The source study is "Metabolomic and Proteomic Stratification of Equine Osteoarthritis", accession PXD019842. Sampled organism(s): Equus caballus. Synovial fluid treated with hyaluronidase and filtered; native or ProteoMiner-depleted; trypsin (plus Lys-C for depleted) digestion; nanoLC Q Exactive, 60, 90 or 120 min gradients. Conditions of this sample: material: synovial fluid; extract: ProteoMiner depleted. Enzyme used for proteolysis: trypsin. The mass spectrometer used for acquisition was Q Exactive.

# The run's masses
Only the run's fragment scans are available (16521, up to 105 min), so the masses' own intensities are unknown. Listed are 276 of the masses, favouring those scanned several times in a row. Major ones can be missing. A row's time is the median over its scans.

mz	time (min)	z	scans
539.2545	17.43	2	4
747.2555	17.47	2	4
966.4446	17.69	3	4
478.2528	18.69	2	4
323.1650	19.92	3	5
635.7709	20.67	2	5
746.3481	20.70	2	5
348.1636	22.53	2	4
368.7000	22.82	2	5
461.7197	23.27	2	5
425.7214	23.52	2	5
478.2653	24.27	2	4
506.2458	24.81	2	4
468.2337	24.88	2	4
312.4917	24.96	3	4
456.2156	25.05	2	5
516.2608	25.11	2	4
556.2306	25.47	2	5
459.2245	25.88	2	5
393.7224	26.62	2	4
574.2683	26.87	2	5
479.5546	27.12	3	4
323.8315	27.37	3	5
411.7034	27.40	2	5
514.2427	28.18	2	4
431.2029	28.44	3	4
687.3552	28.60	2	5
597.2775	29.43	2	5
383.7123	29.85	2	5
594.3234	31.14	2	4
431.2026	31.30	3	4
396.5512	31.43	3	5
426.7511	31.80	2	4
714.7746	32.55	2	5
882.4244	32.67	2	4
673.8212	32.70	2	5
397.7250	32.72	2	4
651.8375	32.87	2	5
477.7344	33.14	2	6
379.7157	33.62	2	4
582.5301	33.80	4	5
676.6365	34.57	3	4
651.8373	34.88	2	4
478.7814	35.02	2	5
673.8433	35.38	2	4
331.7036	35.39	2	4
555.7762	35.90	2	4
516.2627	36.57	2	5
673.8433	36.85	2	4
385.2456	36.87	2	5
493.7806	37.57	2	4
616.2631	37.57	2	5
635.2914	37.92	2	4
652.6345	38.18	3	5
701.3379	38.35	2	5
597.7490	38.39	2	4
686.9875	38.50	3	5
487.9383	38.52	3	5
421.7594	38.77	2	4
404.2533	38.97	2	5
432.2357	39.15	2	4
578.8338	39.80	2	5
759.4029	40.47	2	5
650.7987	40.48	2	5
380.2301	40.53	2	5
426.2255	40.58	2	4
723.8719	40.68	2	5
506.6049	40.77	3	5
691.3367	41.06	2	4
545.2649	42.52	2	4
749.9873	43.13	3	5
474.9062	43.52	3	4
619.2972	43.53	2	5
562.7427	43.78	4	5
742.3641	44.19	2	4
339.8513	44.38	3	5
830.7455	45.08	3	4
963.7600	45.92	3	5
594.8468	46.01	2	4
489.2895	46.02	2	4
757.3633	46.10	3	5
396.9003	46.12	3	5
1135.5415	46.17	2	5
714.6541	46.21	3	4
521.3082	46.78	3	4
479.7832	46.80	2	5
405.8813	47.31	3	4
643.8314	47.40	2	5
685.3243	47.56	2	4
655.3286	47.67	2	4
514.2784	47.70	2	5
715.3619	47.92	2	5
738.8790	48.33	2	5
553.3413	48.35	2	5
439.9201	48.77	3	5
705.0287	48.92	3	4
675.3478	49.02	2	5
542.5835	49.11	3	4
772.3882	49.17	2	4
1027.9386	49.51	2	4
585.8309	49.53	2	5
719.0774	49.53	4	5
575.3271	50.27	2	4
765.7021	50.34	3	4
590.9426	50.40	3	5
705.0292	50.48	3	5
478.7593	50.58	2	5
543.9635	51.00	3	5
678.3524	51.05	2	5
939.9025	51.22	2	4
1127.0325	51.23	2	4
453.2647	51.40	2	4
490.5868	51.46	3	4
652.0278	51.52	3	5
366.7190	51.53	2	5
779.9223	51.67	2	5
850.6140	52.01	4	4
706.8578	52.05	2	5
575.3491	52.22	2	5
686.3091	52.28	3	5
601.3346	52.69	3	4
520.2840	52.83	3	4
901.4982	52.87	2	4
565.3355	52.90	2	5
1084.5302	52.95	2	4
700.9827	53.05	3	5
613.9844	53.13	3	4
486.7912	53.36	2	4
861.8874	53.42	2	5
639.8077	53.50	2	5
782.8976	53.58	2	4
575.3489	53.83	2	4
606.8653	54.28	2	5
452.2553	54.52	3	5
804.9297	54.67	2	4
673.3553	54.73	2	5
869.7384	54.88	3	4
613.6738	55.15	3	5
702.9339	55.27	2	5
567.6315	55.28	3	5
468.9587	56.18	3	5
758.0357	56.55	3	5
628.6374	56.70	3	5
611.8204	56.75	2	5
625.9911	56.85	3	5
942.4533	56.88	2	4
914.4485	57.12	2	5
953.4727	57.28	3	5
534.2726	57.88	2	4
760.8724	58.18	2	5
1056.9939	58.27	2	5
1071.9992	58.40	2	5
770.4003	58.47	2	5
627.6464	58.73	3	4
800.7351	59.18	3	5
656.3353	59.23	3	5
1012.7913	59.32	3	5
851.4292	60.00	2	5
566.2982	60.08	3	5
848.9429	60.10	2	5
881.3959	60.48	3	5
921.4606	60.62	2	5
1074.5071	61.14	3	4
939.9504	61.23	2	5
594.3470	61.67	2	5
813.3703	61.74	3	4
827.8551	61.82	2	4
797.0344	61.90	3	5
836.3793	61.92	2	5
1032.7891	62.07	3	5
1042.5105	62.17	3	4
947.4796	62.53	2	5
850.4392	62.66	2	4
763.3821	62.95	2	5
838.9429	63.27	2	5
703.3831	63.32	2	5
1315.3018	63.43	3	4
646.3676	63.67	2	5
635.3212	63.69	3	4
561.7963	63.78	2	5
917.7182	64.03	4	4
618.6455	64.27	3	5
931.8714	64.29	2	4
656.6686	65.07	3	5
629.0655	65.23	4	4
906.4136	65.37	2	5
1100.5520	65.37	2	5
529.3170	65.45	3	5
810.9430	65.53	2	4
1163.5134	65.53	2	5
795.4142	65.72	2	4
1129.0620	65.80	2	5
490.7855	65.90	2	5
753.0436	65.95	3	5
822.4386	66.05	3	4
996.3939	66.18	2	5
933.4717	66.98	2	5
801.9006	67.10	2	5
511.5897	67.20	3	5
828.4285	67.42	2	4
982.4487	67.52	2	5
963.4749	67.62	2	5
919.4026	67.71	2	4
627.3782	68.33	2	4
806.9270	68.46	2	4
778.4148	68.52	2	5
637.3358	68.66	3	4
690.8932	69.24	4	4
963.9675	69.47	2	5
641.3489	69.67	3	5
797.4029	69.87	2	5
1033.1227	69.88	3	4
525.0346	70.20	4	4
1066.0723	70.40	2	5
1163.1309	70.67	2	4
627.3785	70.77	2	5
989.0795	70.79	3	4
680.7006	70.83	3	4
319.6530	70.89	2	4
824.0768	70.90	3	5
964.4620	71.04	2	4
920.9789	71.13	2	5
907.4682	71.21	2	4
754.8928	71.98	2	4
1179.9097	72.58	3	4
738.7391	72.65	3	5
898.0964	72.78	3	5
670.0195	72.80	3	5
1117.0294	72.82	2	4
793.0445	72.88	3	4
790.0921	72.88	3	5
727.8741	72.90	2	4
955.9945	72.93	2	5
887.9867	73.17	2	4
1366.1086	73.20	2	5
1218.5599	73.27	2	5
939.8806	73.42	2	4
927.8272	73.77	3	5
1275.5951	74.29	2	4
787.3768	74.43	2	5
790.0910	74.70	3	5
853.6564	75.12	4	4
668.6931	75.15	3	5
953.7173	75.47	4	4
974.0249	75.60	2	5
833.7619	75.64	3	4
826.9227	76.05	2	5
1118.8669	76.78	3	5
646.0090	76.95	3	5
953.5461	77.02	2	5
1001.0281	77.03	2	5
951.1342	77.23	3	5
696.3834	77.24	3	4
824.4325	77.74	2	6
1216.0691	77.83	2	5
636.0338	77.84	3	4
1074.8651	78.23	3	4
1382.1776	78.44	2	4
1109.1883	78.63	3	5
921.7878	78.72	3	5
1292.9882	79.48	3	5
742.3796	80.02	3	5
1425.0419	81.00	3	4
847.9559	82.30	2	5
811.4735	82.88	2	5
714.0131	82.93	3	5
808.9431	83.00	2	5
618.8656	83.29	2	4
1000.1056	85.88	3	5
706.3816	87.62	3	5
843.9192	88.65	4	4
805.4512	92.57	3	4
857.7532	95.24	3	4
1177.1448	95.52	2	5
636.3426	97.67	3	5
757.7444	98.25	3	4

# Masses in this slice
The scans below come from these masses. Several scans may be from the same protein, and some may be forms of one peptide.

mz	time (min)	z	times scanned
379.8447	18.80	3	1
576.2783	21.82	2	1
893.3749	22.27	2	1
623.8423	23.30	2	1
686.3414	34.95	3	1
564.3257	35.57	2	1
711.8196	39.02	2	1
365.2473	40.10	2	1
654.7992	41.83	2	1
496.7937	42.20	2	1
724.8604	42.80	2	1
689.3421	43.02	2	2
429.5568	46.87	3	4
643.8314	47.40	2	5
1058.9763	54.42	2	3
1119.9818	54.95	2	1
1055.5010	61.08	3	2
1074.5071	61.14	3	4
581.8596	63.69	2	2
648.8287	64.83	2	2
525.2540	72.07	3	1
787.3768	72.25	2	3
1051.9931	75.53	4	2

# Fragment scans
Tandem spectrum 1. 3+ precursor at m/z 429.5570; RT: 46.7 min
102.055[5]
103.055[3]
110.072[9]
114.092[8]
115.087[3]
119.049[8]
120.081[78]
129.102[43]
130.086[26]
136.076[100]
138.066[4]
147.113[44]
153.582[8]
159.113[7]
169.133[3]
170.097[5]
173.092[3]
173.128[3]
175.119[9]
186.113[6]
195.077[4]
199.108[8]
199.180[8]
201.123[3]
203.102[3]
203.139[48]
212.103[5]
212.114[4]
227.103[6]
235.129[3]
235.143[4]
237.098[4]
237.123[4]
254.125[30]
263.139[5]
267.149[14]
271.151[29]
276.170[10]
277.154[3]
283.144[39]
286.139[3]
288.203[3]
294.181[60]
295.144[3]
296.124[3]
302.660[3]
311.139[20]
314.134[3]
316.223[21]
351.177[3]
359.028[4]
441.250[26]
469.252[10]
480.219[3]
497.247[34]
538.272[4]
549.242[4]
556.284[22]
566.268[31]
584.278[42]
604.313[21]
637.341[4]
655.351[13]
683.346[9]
Suggested sequence: NRPESVYFFK
Certainty: confident, 99%
Ions assigned: 102.055 is immonium E | 120.081 is immonium F | 129.102 is y1-H2O | 130.086 is y1-NH3 | 136.076 is immonium Y | 147.113 is y1 | 199.108 is internal-PE-CO | 227.103 is internal-PE | 235.143 is internal-VY-CO | 254.125 is b2-NH3 | 263.139 is internal-VY | 267.149 is internal-FF-CO | 271.151 is b2 | 276.170 is y2-H2O | 277.154 is y2-NH3 | 283.144 is internal-YF-CO | 294.181 is y2 | 295.144 is internal-FF | 296.124 is internal-PES-H2O | 302.660 is y4²⁺ | 311.139 is internal-YF | 314.134 is internal-PES | 351.177 is b3-NH3 | 441.250 is y3 | 469.252 is a4 | 480.219 is b4-NH3 | 497.247 is b4 | 556.284 is a5 | 566.268 is b5-H2O | 584.278 is b5 | 604.313 is y4 | 655.351 is a6 | 683.346 is b6

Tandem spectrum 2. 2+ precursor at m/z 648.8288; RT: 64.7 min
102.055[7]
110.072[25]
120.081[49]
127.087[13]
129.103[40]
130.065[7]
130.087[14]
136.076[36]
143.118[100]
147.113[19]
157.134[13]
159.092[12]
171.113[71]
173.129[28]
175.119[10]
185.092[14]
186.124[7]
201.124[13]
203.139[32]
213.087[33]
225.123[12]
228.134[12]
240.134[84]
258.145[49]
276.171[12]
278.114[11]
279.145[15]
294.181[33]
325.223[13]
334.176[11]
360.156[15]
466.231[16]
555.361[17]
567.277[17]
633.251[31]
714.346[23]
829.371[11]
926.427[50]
Suggested sequence: unknown

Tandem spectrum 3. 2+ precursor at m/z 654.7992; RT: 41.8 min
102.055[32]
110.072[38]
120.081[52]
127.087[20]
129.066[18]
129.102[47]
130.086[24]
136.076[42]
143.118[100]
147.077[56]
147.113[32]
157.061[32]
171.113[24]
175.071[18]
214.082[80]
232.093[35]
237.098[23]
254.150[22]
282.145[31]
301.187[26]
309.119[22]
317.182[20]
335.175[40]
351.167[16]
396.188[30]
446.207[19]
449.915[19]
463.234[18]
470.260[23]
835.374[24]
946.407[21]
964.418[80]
Suggested sequence: SSGIEN[Ammonia-loss]GAFQGMK
Certainty: likely, 70%
Ions assigned: 102.055 is immonium E | 120.081 is immonium F | 129.066 is internal-GA | 129.102 is y1-H2O | 130.086 is y1-NH3 | 143.118 is internal-GI-CO | 147.077 is a2 | 147.113 is y1 | 157.061 is b2-H2O | 171.113 is internal-GI | 175.071 is b2 | 214.082 is b3-H2O | 232.093 is b3 | 335.175 is y3 | 446.207 is y4-NH3 | 463.234 is y4 | 835.374 is y8 | 946.407 is y9-H2O | 964.418 is y9

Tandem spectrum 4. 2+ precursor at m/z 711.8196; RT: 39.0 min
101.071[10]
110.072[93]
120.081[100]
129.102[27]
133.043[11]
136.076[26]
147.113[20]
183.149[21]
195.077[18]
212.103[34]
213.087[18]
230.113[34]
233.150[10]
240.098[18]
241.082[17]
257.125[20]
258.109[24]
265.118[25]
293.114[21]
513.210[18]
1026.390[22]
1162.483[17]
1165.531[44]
Suggested sequence: no peptide assigned

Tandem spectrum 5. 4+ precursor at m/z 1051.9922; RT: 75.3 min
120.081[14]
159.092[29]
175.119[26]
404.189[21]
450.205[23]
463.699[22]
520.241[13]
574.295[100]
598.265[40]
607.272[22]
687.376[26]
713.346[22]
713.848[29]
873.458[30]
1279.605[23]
Suggested sequence: C[Carbamidomethyl]REQQSHLSSIVTPEEQEFVNNNAQDYQWIGLNDR
Certainty: probable, 90%
Ions assigned: 120.081 is immonium F | 159.092 is immonium W | 175.119 is y1 | 404.189 is y3 | 463.699 is b7²⁺ | 520.241 is b8²⁺ | 574.295 is y5 | 598.265 is b10-H2O²⁺ | 607.272 is b10²⁺ | 687.376 is y6 | 713.346 is b12²⁺ | 713.848 is b12²⁺+i | 873.458 is y7 | 1279.605 is y10

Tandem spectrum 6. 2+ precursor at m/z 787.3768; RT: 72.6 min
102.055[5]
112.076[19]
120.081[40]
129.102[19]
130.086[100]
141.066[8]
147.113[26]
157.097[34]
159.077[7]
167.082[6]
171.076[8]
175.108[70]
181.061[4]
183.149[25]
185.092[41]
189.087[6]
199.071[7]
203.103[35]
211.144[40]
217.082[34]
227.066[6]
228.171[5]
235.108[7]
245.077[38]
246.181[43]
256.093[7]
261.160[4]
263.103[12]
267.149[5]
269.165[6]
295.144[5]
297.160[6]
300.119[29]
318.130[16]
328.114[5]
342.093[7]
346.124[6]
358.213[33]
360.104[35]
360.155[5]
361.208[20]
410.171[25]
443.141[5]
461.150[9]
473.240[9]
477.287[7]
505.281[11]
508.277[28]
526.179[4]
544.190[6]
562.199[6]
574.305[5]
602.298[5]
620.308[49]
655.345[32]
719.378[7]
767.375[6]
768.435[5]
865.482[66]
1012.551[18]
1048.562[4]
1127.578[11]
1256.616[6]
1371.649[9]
Suggested sequence: TTDEDFPLFFDVK
Certainty: confident, 99%
Ions assigned: 102.055 is immonium E | 120.081 is immonium F | 129.102 is y1-H2O | 130.086 is y1-NH3 | 147.113 is y1 | 175.108 is a2 | 183.149 is internal-PL-CO | 185.092 is b2-H2O | 189.087 is internal-TD-CO | 199.071 is internal-TD-H2O | 203.103 is b2 | 211.144 is internal-PL | 217.082 is internal-TD | 227.066 is internal-DE-H2O | 228.171 is y2-H2O | 235.108 is internal-DF-CO | 245.077 is internal-DE | 246.181 is y2 | 261.160 is internal-LF | 263.103 is internal-DF | 267.149 is internal-FF-CO | 295.144 is internal-FF | 300.119 is b3-H2O | 318.130 is b3 | 328.114 is internal-TDE-H2O | 342.093 is internal-DED-H2O | 346.124 is internal-TDE | 358.213 is internal-FPL | 360.104 is internal-DED | 360.155 is internal-DFP | 361.208 is y3 | 410.171 is internal-FFD | 461.150 is internal-TDED | 473.240 is internal-DFPL | 505.281 is internal-FPLF | 508.277 is y4 | 544.190 is b5-H2O | 562.199 is b5 | 620.308 is internal-PLFFD | 655.345 is y5 | 719.378 is internal-PLFFDV | 768.435 is y6 | 865.482 is y7 | 1012.551 is y8 | 1127.578 is y9 | 1256.616 is y10 | 1371.649 is y11

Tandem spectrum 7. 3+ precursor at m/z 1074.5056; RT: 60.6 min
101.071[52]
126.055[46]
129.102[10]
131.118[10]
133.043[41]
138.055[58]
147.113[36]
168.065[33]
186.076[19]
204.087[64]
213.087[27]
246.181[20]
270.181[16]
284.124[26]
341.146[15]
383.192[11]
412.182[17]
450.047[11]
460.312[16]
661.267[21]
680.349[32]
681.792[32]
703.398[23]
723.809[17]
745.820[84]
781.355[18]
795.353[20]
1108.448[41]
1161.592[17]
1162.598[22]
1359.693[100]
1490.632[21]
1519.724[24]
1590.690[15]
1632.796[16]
Suggested sequence: [Carbamidomethyl]-APDAGGC[Carbamidomethyl]VHADPDLGVLC[Carbamidomethyl]PTGC[Carbamidomethyl]QLQDTLVK
Certainty: unlikely, 30%
Ions assigned: 101.071 is a1 | 129.102 is y1-H2O | 133.043 is immonium C(cam) | 147.113 is y1 | 213.087 is internal-PD | 246.181 is y2 | 270.181 is internal-LGV | 284.124 is internal-PDA | 341.146 is b3 | 383.192 is internal-PDLG | 412.182 is b4 | 460.312 is y4 | 680.349 is y12²⁺ | 703.398 is y6 | 745.820 is b15²⁺ | 795.353 is b16²⁺ | 1108.448 is b11 | 1161.592 is y10 | 1162.598 is y10+i | 1359.693 is y12 | 1490.632 is b15 | 1519.724 is y13 | 1632.796 is y14

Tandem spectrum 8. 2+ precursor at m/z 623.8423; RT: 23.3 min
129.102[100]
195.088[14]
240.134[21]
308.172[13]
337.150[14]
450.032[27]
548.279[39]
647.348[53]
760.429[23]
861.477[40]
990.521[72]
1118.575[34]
Suggested sequence: KQETIVGGGTTR
Certainty: confident, 99%
Ions assigned: 240.134 is b2-NH3 | 548.279 is y6 | 647.348 is y7 | 760.429 is y8 | 861.477 is y9 | 990.521 is y10 | 1118.575 is y11

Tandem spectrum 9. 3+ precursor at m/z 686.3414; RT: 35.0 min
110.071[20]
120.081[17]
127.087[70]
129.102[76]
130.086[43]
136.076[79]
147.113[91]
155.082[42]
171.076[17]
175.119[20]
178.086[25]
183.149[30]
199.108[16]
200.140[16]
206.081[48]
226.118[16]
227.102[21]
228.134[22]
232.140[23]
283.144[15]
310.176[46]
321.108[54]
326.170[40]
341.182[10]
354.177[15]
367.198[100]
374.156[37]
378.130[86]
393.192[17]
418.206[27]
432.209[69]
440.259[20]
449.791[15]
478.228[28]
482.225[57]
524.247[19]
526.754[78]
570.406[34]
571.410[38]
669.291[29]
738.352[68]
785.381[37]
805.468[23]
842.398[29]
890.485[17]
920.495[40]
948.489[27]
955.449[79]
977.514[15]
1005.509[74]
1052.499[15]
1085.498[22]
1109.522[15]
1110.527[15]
Suggested sequence: DGPRGPTGPIGPP[Oxidation]GPAGQP[Oxidation]GDK
Certainty: possible, 40%
Ions assigned: 129.102 is y1-H2O | 130.086 is y1-NH3 | 147.113 is y1 | 226.118 is internal-GPA | 354.177 is internal-PAGQ | 393.192 is y8²⁺ | 418.206 is b9²⁺ | 432.209 is y4 | 478.228 is y10²⁺ | 524.247 is internal-P[Oxidation]GPAGQ | 526.754 is y11²⁺ | 738.352 is b8 | 785.381 is y8 | 842.398 is y9 | 920.495 is a10 | 948.489 is b10 | 955.449 is y10 | 977.514 is a11 | 1005.509 is b11 | 1052.499 is y11 | 1109.522 is y12 | 1110.527 is y12+i

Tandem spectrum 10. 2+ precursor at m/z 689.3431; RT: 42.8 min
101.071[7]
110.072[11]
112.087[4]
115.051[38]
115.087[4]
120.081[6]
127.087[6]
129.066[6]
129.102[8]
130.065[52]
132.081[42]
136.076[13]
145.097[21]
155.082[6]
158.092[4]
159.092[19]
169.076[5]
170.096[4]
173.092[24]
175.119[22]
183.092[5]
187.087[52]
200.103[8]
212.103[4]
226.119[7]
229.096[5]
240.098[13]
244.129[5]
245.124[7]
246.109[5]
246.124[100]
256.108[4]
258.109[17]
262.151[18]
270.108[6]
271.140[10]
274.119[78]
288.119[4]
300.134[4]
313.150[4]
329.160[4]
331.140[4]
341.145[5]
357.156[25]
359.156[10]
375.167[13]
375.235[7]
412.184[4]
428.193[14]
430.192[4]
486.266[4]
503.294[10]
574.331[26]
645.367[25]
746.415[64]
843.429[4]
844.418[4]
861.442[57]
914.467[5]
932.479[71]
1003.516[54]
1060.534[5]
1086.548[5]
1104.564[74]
Suggested sequence: SWTAADTAAQISR
Certainty: confident, 99%
Ions assigned: 101.071 is immonium Q | 112.087 is immonium R-NH3 | 145.097 is internal-TA-CO | 155.082 is internal-TA-H2O | 158.092 is y1-NH3 | 159.092 is immonium W | 173.092 is internal-TA | 175.119 is y1 | 200.103 is internal-AQ | 226.119 is internal-TAA-H2O | 244.129 is internal-TAA | 245.124 is y2-NH3 | 246.124 is a2 | 256.108 is b2-H2O | 258.109 is internal-AAD | 262.151 is y2 | 270.108 is internal-ADT-H2O | 271.140 is internal-AAQ | 274.119 is b2 | 288.119 is internal-ADT | 357.156 is b3-H2O | 359.156 is internal-TAAD | 375.167 is b3 | 375.235 is y3 | 428.193 is b4-H2O | 486.266 is y4-NH3 | 503.294 is y4 | 574.331 is y5 | 645.367 is y6 | 746.415 is y7 | 843.429 is y8-H2O | 844.418 is y8-NH3 | 861.442 is y8 | 914.467 is y9-H2O | 932.479 is y9 | 1003.516 is y10 | 1086.548 is y11-H2O | 1104.564 is y11

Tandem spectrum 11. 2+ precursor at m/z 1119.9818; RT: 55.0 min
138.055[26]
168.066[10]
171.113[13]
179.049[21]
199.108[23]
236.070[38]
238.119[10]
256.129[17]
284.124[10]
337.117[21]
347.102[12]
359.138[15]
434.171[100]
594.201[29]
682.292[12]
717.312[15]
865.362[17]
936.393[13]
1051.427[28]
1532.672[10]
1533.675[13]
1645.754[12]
Suggested sequence: APDAGGC[Carbamidomethyl]VHADPDLGVLC[Carbamidomethyl]PTGC[Carbamidomethyl]
Certainty: confident, 99%
Ions assigned: 171.113 is internal-LG | 179.049 is y1 | 199.108 is internal-PT | 236.070 is y2 | 256.129 is a3 | 284.124 is b3 | 337.117 is y3 | 359.138 is internal-C[Carbamidomethyl]PT | 434.171 is y4 | 594.201 is y5 | 717.312 is b15²⁺ | 865.362 is b9 | 936.393 is b10 | 1051.427 is b11 | 1532.672 is b16 | 1533.675 is b16+i | 1645.754 is b17

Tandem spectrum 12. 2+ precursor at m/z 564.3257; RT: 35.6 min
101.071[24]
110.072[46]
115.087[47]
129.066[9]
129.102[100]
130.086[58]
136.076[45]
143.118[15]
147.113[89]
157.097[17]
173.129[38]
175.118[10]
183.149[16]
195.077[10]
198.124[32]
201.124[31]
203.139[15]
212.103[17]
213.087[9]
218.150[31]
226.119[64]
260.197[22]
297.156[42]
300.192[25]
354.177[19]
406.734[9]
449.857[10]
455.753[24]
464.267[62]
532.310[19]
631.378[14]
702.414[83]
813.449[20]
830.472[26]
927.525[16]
Suggested sequence: LSPQAVNSIAK
Certainty: confident, 99%
Ions assigned: 101.071 is immonium Q | 129.102 is y1-H2O | 130.086 is y1-NH3 | 147.113 is y1 | 173.129 is a2 | 198.124 is internal-PQ-CO | 201.124 is b2 | 218.150 is y2 | 226.119 is internal-PQ | 297.156 is internal-PQA | 406.734 is y8-H2O²⁺ | 455.753 is y9-NH3²⁺ | 464.267 is y9²⁺ | 532.310 is y5 | 631.378 is y6 | 702.414 is y7 | 813.449 is y8-NH3 | 830.472 is y8 | 927.525 is y9

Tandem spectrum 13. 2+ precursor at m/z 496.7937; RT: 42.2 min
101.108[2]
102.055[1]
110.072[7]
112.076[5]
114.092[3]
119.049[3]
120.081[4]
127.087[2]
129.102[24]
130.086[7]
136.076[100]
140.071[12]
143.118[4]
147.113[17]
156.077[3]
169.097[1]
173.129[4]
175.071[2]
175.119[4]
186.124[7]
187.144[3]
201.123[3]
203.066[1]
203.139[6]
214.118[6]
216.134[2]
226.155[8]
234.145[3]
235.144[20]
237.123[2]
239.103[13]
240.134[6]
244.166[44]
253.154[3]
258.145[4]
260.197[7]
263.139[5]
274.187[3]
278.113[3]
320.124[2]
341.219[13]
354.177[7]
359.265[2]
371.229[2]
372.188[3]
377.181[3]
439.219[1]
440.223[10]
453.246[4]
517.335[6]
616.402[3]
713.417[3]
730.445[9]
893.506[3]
Suggested sequence: VYNVGTVLK
Certainty: confident, 99%
Ions assigned: 101.108 is immonium K | 129.102 is y1-H2O | 130.086 is y1-NH3 | 136.076 is immonium Y | 147.113 is y1 | 173.129 is internal-TV-CO | 186.124 is internal-NV-CO | 201.123 is internal-TV | 214.118 is internal-NV | 235.144 is a2 | 240.134 is internal-VGT-H2O | 258.145 is internal-VGT | 260.197 is y2 | 263.139 is b2 | 278.113 is internal-YN | 359.265 is y3 | 371.229 is internal-GTVL | 372.188 is internal-NVGT | 377.181 is b3 | 517.335 is y5 | 616.402 is y6 | 713.417 is y7-NH3 | 730.445 is y7 | 893.506 is y8

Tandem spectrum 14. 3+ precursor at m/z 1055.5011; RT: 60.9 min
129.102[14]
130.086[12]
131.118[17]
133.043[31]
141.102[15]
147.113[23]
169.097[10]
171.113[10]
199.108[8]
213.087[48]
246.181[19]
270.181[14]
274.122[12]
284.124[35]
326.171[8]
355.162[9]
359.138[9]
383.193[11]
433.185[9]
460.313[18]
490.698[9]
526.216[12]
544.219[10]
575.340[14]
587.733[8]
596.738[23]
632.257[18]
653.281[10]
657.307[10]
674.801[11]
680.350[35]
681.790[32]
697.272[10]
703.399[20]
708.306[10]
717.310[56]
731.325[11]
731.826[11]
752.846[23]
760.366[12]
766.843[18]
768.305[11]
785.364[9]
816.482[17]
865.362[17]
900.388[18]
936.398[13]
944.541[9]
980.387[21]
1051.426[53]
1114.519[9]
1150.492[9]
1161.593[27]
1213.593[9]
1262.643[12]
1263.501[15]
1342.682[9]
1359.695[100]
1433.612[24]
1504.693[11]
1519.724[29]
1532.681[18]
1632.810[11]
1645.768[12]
Compared with scan 11, the neutral mass is about 925.53 Da heavier. Shared peaks include scan 11's b3, b9, b10, b11, b15²⁺, b16 and b17. Moved by the same mass: that scan's y2 to 1161.593 (y10 here), y3 to 1262.643 (y11 here), y4 to 1359.695 (y12 here), y5 to 1519.724 (y13 here).
Suggested sequence: APDAGGC[Carbamidomethyl]VHADPDLGVLC[Carbamidomethyl]PTGC[Carbamidomethyl]QLQDTLVK
Certainty: confident, 99%
Ions assigned: 129.102 is y1-H2O | 130.086 is y1-NH3 | 133.043 is immonium C(cam) | 141.102 is a2 | 147.113 is y1 | 169.097 is b2 | 171.113 is internal-LG | 199.108 is internal-PT | 213.087 is internal-PD | 246.181 is y2 | 270.181 is internal-LGV | 274.122 is internal-LC[Carbamidomethyl] | 284.124 is b3 | 326.171 is internal-PDL | 355.162 is b4 | 359.138 is internal-C[Carbamidomethyl]PT | 383.193 is internal-PDLG | 433.185 is b9²⁺ | 460.313 is y4 | 526.216 is b11²⁺ | 544.219 is internal-PTGC[Carbamidomethyl]Q | 575.340 is y5 | 632.257 is b13²⁺ | 657.307 is internal-PTGC[Carbamidomethyl]QL | 680.350 is y12²⁺ | 703.399 is y6 | 708.306 is b15-H2O²⁺ | 717.310 is b15²⁺ | 760.366 is y13²⁺ | 766.843 is b16²⁺ | 816.482 is y7 | 865.362 is b9 | 936.398 is b10 | 944.541 is y8 | 1051.426 is b11 | 1161.593 is y10 | 1262.643 is y11 | 1263.501 is b13 | 1359.695 is y12 | 1433.612 is b15 | 1504.693 is a16 | 1519.724 is y13 | 1532.681 is b16 | 1632.810 is y14 | 1645.768 is b17

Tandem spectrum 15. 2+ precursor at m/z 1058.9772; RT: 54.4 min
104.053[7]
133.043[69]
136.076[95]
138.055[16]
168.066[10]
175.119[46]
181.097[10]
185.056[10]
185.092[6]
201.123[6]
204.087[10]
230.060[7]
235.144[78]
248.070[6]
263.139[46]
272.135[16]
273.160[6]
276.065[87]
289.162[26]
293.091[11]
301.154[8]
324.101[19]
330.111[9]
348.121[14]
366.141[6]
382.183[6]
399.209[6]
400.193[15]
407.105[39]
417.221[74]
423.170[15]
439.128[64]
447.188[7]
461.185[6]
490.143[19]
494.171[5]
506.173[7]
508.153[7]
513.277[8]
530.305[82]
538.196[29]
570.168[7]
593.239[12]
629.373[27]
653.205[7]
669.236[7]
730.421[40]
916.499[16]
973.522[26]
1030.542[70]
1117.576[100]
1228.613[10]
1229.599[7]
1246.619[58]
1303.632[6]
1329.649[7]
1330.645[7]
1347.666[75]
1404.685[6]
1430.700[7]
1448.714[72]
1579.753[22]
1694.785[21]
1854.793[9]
Suggested sequence: VYC[Carbamidomethyl]DMTTESGGWTVIQNR
Certainty: confident, 99%
Ions assigned: 104.053 is immonium M | 133.043 is immonium C(cam) | 136.076 is immonium Y | 175.119 is y1 | 201.123 is internal-TV | 235.144 is a2 | 248.070 is internal-C[Carbamidomethyl]D-CO | 263.139 is b2 | 272.135 is y2-NH3 | 276.065 is internal-C[Carbamidomethyl]D | 289.162 is y2 | 324.101 is internal-YC[Carbamidomethyl] | 330.111 is internal-DMT-H2O | 348.121 is internal-DMT | 399.209 is y3-H2O | 400.193 is y3-NH3 | 407.105 is internal-C[Carbamidomethyl]DM | 417.221 is y3 | 423.170 is b3 | 439.128 is internal-YC[Carbamidomethyl]D | 508.153 is internal-C[Carbamidomethyl]DMT | 513.277 is y4-NH3 | 530.305 is y4 | 538.196 is b4 | 570.168 is internal-YC[Carbamidomethyl]DM | 629.373 is y5 | 669.236 is b5 | 730.421 is y6 | 916.499 is y7 | 973.522 is y8 | 1030.542 is y9 | 1117.576 is y10 | 1228.613 is y11-H2O | 1229.599 is y11-NH3 | 1246.619 is y11 | 1329.649 is y12-H2O | 1330.645 is y12-NH3 | 1347.666 is y12 | 1430.700 is y13-H2O | 1448.714 is y13 | 1579.753 is y14 | 1694.785 is y15

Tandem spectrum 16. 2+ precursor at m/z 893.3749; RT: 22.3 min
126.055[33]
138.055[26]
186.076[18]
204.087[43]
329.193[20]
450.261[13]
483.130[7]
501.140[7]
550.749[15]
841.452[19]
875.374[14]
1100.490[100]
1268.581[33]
Suggested sequence: EC[Carbamidomethyl]NNPAPQNGGASC[Carbamidomethyl]PGR
Certainty: probable, 90%
Ions assigned: 329.193 is y3 | 501.140 is b4-NH3 | 550.749 is y11²⁺ | 875.374 is y9 | 1100.490 is y11 | 1268.581 is y13

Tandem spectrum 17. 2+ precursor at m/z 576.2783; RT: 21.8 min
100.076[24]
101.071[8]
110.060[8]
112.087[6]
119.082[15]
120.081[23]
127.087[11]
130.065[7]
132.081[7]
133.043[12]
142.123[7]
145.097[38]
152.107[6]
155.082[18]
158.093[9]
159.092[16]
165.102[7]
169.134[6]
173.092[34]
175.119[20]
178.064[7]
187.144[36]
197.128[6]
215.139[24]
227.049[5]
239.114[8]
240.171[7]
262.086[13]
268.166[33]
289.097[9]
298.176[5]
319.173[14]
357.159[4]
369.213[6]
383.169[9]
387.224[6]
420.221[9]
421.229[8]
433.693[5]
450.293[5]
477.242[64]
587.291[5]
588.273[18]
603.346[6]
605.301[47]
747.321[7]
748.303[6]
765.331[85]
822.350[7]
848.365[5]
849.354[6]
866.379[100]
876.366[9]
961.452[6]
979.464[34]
Suggested sequence: VTSVC[Carbamidomethyl]QSSQR
Certainty: probable, 85%
Ions assigned: 101.071 is immonium Q | 112.087 is immonium R-NH3 | 133.043 is immonium C(cam) | 158.093 is y1-NH3 | 175.119 is y1 | 369.213 is b4-H2O | 383.169 is y6²⁺ | 387.224 is b4 | 477.242 is y4 | 587.291 is y5-H2O | 588.273 is y5-NH3 | 605.301 is y5 | 747.321 is y6-H2O | 748.303 is y6-NH3 | 765.331 is y6

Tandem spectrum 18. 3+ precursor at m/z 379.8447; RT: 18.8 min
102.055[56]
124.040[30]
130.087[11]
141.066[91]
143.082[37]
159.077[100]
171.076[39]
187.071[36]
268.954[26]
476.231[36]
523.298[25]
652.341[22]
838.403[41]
Suggested sequence: TSQQNVYNPS
Certainty: possible, 50%
Ions assigned: 171.076 is b2-H2O

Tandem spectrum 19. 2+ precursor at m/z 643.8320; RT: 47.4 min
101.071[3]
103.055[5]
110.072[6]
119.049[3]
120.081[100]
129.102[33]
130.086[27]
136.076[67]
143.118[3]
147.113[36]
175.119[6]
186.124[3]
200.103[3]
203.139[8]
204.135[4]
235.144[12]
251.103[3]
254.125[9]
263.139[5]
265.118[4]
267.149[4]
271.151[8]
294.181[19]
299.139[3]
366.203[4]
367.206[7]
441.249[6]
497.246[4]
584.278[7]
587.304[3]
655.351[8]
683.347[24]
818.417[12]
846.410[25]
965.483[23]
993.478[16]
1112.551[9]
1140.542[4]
The same neutral mass as scan 1, at another charge. The peaks in common include scan 1's b2, b4, b5, b6, y1, y2 and y3.
Suggested sequence: NRPESVYFFK
Certainty: confident, 99%
Ions assigned: 120.081 is immonium F | 129.102 is y1-H2O | 130.086 is y1-NH3 | 136.076 is immonium Y | 147.113 is y1 | 235.144 is internal-VY-CO | 254.125 is b2-NH3 | 263.139 is internal-VY | 271.151 is b2 | 294.181 is y2 | 441.249 is y3 | 497.246 is b4 | 584.278 is b5 | 655.351 is a6 | 683.347 is b6 | 818.417 is a7 | 846.410 is b7 | 965.483 is a8 | 993.478 is b8 | 1112.551 is a9 | 1140.542 is b9

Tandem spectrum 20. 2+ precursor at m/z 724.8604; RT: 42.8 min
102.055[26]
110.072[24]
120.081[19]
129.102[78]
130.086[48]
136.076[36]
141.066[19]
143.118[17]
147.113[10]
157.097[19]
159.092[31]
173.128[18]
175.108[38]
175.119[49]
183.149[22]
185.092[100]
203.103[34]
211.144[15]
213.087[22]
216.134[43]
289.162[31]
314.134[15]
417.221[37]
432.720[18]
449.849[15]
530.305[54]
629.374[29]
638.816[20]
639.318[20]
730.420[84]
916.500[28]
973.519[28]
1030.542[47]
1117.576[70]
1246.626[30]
Relative to scan 15, this peptide measures about 668.23 Da lighter. Shared peaks include scan 15's y4, y5, y6, y7, y8, y9, y10 and y11.
Suggested sequence: TTESGGWTVIQNR
Certainty: confident, 99%
Ions assigned: 102.055 is immonium E | 159.092 is immonium W | 175.108 is a2 | 175.119 is y1 | 185.092 is b2-H2O | 203.103 is b2 | 289.162 is y2 | 314.134 is b3-H2O | 417.221 is y3 | 530.305 is y4 | 629.374 is y5 | 730.420 is y6 | 916.500 is y7 | 973.519 is y8 | 1030.542 is y9 | 1117.576 is y10 | 1246.626 is y11

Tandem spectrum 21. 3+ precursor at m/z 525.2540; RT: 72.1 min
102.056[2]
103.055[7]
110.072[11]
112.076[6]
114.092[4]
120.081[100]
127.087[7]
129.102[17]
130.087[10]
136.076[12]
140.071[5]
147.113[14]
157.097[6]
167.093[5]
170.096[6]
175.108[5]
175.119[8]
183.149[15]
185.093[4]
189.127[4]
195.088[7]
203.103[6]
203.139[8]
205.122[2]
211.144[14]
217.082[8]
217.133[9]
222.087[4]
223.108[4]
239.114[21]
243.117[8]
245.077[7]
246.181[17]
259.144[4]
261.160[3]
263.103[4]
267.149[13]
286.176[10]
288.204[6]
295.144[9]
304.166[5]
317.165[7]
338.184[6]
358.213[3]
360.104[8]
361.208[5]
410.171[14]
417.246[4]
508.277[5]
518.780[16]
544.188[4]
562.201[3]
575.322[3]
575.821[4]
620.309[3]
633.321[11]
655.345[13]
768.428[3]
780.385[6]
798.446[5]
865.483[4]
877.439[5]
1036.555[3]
Same neutral mass as scan 6, in a different charge state. The peaks in common include that scan's b5, y1, y2, y3, y4, y5, y6 and y7.
Suggested sequence: TTDEDFPLFFDVK
Certainty: confident, 99%
Ions assigned: 102.056 is immonium E | 120.081 is immonium F | 129.102 is y1-H2O | 130.087 is y1-NH3 | 147.113 is y1 | 175.108 is a2 | 185.093 is b2-H2O | 203.103 is b2 | 246.181 is y2 | 358.213 is internal-FPL | 360.104 is internal-DED | 361.208 is y3 | 410.171 is internal-FFD | 508.277 is y4 | 544.188 is b5-H2O | 562.201 is b5 | 620.309 is internal-PLFFD | 655.345 is y5 | 768.428 is y6 | 865.483 is y7
Probably mixed in: THVESLRVNLAPFSEELR, charge 4, m/z 525.03; its peaks: 175.119 is y1 | 239.114 is b2 | 288.204 is y2 | 338.184 is b3 | 417.246 is y3 | 633.321 is y5 | 780.385 is y6 | 877.439 is y7 | 1036.555 is b9

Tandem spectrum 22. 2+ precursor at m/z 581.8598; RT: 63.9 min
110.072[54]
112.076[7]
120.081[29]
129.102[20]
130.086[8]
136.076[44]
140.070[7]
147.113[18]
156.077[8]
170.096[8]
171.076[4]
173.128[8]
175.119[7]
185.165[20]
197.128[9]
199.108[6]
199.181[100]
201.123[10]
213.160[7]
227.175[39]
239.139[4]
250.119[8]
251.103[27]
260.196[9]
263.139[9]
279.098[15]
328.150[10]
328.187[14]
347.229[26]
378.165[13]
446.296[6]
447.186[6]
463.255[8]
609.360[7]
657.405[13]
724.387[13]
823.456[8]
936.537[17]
Suggested sequence: LILVDYVSLK
Certainty: confident, 99%
Ions assigned: 129.102 is y1-H2O | 130.086 is y1-NH3 | 136.076 is immonium Y | 147.113 is y1 | 173.128 is internal-SL-CO | 185.165 is internal-LV-CO | 199.181 is a2 | 201.123 is internal-SL | 213.160 is internal-LV | 227.175 is b2 | 251.103 is internal-DY-CO | 260.196 is y2 | 263.139 is internal-YV | 279.098 is internal-DY | 328.187 is internal-LVD | 347.229 is y3 | 378.165 is internal-VDY | 446.296 is y4 | 463.255 is internal-YVSL | 609.360 is y5 | 724.387 is y6 | 823.456 is y7 | 936.537 is y8

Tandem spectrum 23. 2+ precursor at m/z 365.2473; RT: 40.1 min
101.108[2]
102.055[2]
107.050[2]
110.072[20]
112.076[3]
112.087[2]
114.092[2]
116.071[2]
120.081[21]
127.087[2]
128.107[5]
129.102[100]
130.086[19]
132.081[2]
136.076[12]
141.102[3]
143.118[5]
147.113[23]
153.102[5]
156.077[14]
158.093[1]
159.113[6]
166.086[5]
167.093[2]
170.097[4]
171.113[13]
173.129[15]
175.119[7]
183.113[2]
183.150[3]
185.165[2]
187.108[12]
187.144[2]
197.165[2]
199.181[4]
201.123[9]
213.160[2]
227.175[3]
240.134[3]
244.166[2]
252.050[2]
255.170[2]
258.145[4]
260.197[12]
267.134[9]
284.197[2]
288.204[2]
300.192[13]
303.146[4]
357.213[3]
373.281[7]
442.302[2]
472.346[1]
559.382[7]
Suggested sequence: LGSVLLK
Certainty: confident, 99%
Ions assigned: 101.108 is immonium K | 129.102 is y1-H2O | 130.086 is y1-NH3 | 143.118 is a2 | 147.113 is y1 | 153.102 is b2-H2O | 171.113 is b2 | 240.134 is b3-H2O | 258.145 is b3 | 260.197 is y2 | 300.192 is y6-NH3²⁺ | 357.213 is b4 | 373.281 is y3 | 472.346 is y4 | 559.382 is y5

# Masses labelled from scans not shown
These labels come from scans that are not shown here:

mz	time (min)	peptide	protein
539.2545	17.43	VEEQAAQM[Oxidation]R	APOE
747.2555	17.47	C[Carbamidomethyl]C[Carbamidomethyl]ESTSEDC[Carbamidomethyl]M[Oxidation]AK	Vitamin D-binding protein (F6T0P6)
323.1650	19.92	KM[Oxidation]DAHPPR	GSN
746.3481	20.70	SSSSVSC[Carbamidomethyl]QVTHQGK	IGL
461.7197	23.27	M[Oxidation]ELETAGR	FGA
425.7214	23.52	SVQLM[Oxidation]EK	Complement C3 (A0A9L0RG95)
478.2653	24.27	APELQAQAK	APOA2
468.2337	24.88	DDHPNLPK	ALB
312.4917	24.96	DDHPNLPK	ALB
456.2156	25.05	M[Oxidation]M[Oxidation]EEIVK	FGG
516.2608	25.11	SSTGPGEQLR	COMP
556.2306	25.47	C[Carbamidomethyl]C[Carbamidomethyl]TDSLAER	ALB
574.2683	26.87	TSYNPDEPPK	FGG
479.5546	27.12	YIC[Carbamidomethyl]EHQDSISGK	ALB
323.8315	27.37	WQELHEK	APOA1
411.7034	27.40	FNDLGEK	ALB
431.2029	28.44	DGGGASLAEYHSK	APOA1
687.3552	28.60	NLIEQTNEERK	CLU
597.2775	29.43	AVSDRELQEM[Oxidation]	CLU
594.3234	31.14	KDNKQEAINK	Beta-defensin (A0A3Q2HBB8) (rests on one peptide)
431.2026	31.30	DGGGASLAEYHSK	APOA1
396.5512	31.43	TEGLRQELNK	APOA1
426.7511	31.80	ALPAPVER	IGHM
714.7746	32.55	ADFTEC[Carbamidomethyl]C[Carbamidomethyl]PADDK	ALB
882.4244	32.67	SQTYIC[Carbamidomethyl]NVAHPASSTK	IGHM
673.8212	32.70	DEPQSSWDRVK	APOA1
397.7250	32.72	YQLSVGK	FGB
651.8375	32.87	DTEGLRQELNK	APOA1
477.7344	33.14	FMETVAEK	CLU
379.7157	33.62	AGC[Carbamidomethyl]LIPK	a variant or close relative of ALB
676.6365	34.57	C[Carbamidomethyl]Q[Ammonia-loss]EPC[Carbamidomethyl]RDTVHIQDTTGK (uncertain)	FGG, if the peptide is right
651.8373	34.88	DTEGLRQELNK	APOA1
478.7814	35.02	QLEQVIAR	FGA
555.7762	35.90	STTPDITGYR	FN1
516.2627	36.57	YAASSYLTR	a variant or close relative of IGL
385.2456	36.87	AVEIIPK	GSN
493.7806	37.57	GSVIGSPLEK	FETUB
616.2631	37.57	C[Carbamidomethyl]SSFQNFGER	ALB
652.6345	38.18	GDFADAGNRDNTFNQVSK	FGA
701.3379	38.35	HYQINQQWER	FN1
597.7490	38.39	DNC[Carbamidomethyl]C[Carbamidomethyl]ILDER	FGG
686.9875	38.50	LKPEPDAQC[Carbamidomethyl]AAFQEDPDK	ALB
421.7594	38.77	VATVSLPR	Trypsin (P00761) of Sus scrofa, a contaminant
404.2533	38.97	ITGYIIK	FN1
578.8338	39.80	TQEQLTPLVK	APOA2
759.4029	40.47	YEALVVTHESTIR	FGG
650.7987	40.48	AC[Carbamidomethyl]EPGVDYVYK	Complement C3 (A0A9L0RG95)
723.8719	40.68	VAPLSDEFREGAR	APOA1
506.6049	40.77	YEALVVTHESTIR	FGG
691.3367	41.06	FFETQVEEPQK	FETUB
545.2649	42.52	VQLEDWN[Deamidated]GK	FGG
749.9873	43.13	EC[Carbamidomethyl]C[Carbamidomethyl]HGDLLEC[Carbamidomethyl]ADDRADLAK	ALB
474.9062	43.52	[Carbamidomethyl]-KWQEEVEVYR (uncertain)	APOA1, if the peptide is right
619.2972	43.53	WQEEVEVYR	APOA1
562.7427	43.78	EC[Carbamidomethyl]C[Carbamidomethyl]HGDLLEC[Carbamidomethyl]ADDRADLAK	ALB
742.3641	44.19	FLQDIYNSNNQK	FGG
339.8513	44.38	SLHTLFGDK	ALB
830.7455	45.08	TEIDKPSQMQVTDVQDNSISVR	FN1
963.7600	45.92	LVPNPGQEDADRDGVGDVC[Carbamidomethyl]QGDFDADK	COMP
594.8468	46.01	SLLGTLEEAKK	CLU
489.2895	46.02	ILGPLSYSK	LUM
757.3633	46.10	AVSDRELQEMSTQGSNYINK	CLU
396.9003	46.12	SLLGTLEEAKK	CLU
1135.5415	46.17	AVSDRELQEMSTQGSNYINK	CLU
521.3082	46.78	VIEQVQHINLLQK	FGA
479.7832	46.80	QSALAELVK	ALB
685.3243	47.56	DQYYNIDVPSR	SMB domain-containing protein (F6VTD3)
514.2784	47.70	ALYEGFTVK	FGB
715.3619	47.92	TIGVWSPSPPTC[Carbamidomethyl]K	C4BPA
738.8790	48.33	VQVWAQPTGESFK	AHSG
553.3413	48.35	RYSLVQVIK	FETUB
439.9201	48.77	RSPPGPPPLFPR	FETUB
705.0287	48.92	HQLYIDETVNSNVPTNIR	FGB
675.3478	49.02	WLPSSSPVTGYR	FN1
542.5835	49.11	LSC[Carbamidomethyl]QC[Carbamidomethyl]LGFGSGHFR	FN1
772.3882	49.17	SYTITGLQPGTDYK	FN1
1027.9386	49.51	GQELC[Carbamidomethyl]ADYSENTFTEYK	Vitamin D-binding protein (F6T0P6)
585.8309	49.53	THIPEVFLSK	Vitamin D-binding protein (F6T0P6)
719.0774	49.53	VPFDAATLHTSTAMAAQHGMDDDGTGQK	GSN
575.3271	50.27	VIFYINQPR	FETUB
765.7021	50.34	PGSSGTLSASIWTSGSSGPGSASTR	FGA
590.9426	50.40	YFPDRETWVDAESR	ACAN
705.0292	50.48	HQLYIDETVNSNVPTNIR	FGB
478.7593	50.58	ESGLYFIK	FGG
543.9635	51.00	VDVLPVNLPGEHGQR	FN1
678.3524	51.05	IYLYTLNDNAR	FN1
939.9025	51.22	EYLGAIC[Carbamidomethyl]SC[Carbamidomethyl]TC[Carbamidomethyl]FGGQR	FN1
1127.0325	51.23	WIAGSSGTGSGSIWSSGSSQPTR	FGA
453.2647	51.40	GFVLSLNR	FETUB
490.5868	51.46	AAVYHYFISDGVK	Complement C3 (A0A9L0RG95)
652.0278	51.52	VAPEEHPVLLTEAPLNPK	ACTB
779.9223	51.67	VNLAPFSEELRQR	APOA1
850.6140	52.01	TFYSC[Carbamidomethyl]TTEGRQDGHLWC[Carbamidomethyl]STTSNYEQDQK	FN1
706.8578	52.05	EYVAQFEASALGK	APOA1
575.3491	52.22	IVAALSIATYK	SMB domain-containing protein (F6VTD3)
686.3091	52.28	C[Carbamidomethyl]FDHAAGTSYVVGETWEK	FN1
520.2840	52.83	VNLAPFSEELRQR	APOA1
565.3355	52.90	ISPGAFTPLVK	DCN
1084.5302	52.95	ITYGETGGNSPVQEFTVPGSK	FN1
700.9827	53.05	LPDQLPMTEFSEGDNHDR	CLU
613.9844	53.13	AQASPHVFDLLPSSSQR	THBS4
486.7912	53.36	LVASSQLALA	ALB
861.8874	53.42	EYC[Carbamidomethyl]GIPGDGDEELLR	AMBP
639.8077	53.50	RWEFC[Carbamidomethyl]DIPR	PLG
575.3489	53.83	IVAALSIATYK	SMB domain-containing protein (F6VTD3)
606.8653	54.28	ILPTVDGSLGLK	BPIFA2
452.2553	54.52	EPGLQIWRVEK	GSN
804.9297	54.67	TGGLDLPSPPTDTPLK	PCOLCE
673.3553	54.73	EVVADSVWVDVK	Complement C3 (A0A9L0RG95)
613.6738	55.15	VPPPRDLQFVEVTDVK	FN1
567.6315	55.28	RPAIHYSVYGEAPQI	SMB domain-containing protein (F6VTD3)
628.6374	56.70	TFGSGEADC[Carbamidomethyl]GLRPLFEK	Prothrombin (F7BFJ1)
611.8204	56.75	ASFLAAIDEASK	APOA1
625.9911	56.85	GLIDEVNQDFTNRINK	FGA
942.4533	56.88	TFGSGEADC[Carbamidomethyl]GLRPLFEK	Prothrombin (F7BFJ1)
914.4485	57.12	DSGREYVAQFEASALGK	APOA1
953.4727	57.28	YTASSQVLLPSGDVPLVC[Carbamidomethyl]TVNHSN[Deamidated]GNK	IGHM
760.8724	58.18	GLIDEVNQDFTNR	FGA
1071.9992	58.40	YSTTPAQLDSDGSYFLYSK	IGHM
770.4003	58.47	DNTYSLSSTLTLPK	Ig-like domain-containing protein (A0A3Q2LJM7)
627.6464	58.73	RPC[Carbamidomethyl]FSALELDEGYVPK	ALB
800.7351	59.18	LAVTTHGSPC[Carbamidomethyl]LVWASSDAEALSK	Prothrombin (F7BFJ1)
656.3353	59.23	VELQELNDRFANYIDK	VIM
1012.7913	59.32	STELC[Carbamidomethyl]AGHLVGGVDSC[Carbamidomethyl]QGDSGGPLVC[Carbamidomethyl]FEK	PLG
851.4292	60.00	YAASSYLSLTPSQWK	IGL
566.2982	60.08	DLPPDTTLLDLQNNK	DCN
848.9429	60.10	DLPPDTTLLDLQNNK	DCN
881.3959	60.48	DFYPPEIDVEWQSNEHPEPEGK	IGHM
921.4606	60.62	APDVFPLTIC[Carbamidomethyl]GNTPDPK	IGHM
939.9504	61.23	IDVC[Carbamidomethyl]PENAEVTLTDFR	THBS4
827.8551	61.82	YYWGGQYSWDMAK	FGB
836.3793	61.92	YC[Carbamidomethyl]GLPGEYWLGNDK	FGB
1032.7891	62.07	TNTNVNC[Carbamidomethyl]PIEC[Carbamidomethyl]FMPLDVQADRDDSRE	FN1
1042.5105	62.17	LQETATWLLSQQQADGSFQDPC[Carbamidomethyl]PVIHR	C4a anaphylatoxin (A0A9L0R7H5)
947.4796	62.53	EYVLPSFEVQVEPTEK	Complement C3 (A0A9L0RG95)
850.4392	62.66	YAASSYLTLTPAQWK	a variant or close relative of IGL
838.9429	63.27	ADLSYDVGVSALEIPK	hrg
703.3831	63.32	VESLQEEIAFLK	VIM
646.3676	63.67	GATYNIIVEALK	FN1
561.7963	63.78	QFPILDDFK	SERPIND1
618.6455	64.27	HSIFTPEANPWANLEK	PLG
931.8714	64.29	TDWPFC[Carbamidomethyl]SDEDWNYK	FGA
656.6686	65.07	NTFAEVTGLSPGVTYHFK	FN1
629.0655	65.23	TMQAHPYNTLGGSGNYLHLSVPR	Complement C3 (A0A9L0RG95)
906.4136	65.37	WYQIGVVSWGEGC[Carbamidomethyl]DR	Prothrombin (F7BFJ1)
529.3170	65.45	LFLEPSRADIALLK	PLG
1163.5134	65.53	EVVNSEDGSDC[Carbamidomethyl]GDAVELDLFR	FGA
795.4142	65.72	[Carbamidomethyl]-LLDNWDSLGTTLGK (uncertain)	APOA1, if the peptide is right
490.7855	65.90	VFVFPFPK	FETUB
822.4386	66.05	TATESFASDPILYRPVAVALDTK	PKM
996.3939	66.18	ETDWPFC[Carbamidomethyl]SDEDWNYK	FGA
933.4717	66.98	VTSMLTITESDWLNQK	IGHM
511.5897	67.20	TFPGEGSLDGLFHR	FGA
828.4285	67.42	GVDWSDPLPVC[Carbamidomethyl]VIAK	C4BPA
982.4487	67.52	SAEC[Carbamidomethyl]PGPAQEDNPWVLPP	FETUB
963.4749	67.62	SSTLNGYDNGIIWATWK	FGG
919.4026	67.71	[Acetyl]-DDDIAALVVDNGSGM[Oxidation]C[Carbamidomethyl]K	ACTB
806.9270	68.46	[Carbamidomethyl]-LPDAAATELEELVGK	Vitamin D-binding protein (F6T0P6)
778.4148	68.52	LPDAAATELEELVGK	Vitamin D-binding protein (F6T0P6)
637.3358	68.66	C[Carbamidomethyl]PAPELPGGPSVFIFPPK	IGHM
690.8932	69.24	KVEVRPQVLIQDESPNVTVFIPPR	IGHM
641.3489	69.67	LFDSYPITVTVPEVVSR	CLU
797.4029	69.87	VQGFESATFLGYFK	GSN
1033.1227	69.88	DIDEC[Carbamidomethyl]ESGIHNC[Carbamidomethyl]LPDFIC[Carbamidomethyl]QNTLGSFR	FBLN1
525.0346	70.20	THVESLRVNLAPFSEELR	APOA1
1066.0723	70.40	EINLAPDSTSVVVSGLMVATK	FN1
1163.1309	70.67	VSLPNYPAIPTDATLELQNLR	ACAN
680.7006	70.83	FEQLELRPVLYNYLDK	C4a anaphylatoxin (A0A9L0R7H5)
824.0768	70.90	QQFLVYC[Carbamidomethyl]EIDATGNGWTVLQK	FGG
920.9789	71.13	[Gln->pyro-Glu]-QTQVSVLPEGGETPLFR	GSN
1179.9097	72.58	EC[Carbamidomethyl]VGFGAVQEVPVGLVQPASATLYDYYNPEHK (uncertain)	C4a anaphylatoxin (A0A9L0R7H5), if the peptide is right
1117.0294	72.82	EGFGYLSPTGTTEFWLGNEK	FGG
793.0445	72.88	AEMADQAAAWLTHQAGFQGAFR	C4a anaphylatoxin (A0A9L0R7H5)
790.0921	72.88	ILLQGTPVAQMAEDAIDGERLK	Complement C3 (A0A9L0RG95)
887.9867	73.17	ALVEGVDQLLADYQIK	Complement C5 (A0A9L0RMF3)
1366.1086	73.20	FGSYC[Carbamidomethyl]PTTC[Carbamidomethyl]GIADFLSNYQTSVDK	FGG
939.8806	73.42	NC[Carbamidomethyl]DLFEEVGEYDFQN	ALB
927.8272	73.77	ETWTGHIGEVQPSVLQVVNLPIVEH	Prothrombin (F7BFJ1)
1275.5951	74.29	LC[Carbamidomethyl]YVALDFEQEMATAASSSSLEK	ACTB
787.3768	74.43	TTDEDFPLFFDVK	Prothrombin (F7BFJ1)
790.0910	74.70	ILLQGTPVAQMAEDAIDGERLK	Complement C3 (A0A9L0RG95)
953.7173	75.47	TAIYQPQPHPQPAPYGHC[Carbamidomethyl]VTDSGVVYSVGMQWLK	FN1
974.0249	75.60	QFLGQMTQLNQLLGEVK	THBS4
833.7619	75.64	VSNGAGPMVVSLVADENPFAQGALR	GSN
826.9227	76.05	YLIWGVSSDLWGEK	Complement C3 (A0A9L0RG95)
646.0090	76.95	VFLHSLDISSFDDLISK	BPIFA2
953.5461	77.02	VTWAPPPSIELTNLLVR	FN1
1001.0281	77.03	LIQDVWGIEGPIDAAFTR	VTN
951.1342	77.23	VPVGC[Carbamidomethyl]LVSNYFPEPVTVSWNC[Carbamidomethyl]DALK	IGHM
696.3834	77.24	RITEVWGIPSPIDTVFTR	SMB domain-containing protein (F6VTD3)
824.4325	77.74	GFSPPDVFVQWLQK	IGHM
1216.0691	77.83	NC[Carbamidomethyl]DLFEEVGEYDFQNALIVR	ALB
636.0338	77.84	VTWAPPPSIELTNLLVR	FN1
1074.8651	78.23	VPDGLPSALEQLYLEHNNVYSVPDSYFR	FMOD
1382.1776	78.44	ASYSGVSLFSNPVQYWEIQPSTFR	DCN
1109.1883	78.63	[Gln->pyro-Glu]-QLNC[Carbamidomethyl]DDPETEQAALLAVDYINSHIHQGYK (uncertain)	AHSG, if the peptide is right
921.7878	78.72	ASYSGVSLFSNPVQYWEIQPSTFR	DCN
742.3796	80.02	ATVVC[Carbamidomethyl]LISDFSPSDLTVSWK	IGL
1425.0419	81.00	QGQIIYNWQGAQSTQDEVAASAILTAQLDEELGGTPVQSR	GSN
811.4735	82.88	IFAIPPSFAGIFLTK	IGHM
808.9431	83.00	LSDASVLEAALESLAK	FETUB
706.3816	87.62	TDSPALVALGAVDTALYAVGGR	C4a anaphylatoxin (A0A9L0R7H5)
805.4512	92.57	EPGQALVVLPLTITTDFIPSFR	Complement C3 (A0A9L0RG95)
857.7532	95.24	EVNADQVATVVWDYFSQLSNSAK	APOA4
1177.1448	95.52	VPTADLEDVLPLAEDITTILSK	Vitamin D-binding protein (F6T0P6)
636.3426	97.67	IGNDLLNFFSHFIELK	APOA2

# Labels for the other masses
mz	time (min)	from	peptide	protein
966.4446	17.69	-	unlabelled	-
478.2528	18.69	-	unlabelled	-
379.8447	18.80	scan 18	TSQQNVYNPS (only a guess)	AAK1, if the peptide is right
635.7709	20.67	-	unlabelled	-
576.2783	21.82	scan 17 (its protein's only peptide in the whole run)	VTSVC[Carbamidomethyl]QSSQR	HSPG2 (rests on one peptide)
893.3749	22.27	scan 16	EC[Carbamidomethyl]NNPAPQNGGASC[Carbamidomethyl]PGR	C8A
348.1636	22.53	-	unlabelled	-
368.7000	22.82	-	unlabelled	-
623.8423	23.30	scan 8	KQETIVGGGTTR	COL14A1
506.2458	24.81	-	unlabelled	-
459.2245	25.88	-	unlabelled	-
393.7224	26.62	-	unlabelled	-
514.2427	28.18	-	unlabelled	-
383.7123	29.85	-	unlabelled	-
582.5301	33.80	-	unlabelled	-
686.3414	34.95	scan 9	DGPRGPTGPIGPP[Oxidation]GPAGQP[Oxidation]GDK (only a guess)	COL3A1, if the peptide is right
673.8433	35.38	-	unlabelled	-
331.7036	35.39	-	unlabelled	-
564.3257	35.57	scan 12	LSPQAVNSIAK	SRI
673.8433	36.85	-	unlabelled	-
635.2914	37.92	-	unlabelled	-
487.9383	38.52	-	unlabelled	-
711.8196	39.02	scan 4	unlabelled	-
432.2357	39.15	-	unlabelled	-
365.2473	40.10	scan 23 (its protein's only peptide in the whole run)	LGSVLLK	Fibrous sheath CABYR binding protein (A0A9L0TGR2) (rests on one peptide)
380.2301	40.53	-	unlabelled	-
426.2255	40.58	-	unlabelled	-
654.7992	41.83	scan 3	SSGIEN[Ammonia-loss]GAFQGMK (uncertain)	DCN, if the peptide is right
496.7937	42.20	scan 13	VYNVGTVLK	C4BPA
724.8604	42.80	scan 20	TTESGGWTVIQNR	FGB
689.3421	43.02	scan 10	SWTAADTAAQISR	Ig-like domain-containing protein (A0A3Q2HJE2)
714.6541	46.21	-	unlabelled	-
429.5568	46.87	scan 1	NRPESVYFFK	SMB domain-containing protein (F6VTD3)
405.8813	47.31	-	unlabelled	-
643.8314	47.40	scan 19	NRPESVYFFK	SMB domain-containing protein (F6VTD3)
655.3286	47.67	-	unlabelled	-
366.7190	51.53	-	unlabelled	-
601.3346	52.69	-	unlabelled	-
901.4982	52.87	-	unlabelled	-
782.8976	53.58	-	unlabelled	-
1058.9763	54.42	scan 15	VYC[Carbamidomethyl]DMTTESGGWTVIQNR	FGB
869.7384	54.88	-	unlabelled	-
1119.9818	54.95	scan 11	APDAGGC[Carbamidomethyl]VHADPDLGVLC[Carbamidomethyl]PTGC[Carbamidomethyl]	FGB
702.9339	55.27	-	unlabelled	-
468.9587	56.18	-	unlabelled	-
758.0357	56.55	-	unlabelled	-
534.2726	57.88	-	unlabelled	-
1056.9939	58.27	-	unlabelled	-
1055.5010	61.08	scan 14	APDAGGC[Carbamidomethyl]VHADPDLGVLC[Carbamidomethyl]PTGC[Carbamidomethyl]QLQDTLVK	FGB
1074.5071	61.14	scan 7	[Carbamidomethyl]-APDAGGC[Carbamidomethyl]VHADPDLGVLC[Carbamidomethyl]PTGC[Carbamidomethyl]QLQDTLVK (only a guess)	FGB, if the peptide is right
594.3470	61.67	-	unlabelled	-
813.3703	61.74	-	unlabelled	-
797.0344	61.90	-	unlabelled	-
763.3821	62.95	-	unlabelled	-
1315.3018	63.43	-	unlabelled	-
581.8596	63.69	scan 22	LILVDYVSLK	SERPINA10
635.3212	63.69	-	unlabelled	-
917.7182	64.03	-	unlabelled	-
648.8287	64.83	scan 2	unlabelled	-
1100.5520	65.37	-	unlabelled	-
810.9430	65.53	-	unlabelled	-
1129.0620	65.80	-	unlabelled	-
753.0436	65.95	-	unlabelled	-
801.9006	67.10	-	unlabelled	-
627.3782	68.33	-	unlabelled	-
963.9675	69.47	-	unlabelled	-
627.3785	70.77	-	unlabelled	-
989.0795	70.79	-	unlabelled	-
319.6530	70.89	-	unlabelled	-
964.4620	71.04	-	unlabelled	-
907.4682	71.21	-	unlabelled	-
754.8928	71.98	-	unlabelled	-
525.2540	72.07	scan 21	TTDEDFPLFFDVK	Prothrombin (F7BFJ1)
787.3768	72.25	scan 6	TTDEDFPLFFDVK	Prothrombin (F7BFJ1)
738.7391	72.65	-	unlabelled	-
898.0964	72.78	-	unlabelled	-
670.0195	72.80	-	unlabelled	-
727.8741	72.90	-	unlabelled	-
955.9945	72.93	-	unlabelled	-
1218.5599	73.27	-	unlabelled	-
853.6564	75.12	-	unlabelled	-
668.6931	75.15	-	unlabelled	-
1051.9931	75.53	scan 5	C[Carbamidomethyl]REQQSHLSSIVTPEEQEFVNNNAQDYQWIGLNDR	ACAN
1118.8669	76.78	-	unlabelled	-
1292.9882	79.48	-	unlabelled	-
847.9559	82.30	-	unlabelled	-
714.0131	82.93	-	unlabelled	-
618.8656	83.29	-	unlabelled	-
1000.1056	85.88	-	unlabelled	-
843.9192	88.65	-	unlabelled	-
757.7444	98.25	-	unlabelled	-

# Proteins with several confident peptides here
- Scans 11, 14, 15 and 20: 4 peptides of Fibrinogen beta chain (FGB, F6PH38). These scans cover residues 93-122 and 272-289 of its 495 residues. Scan 7 may belong here too.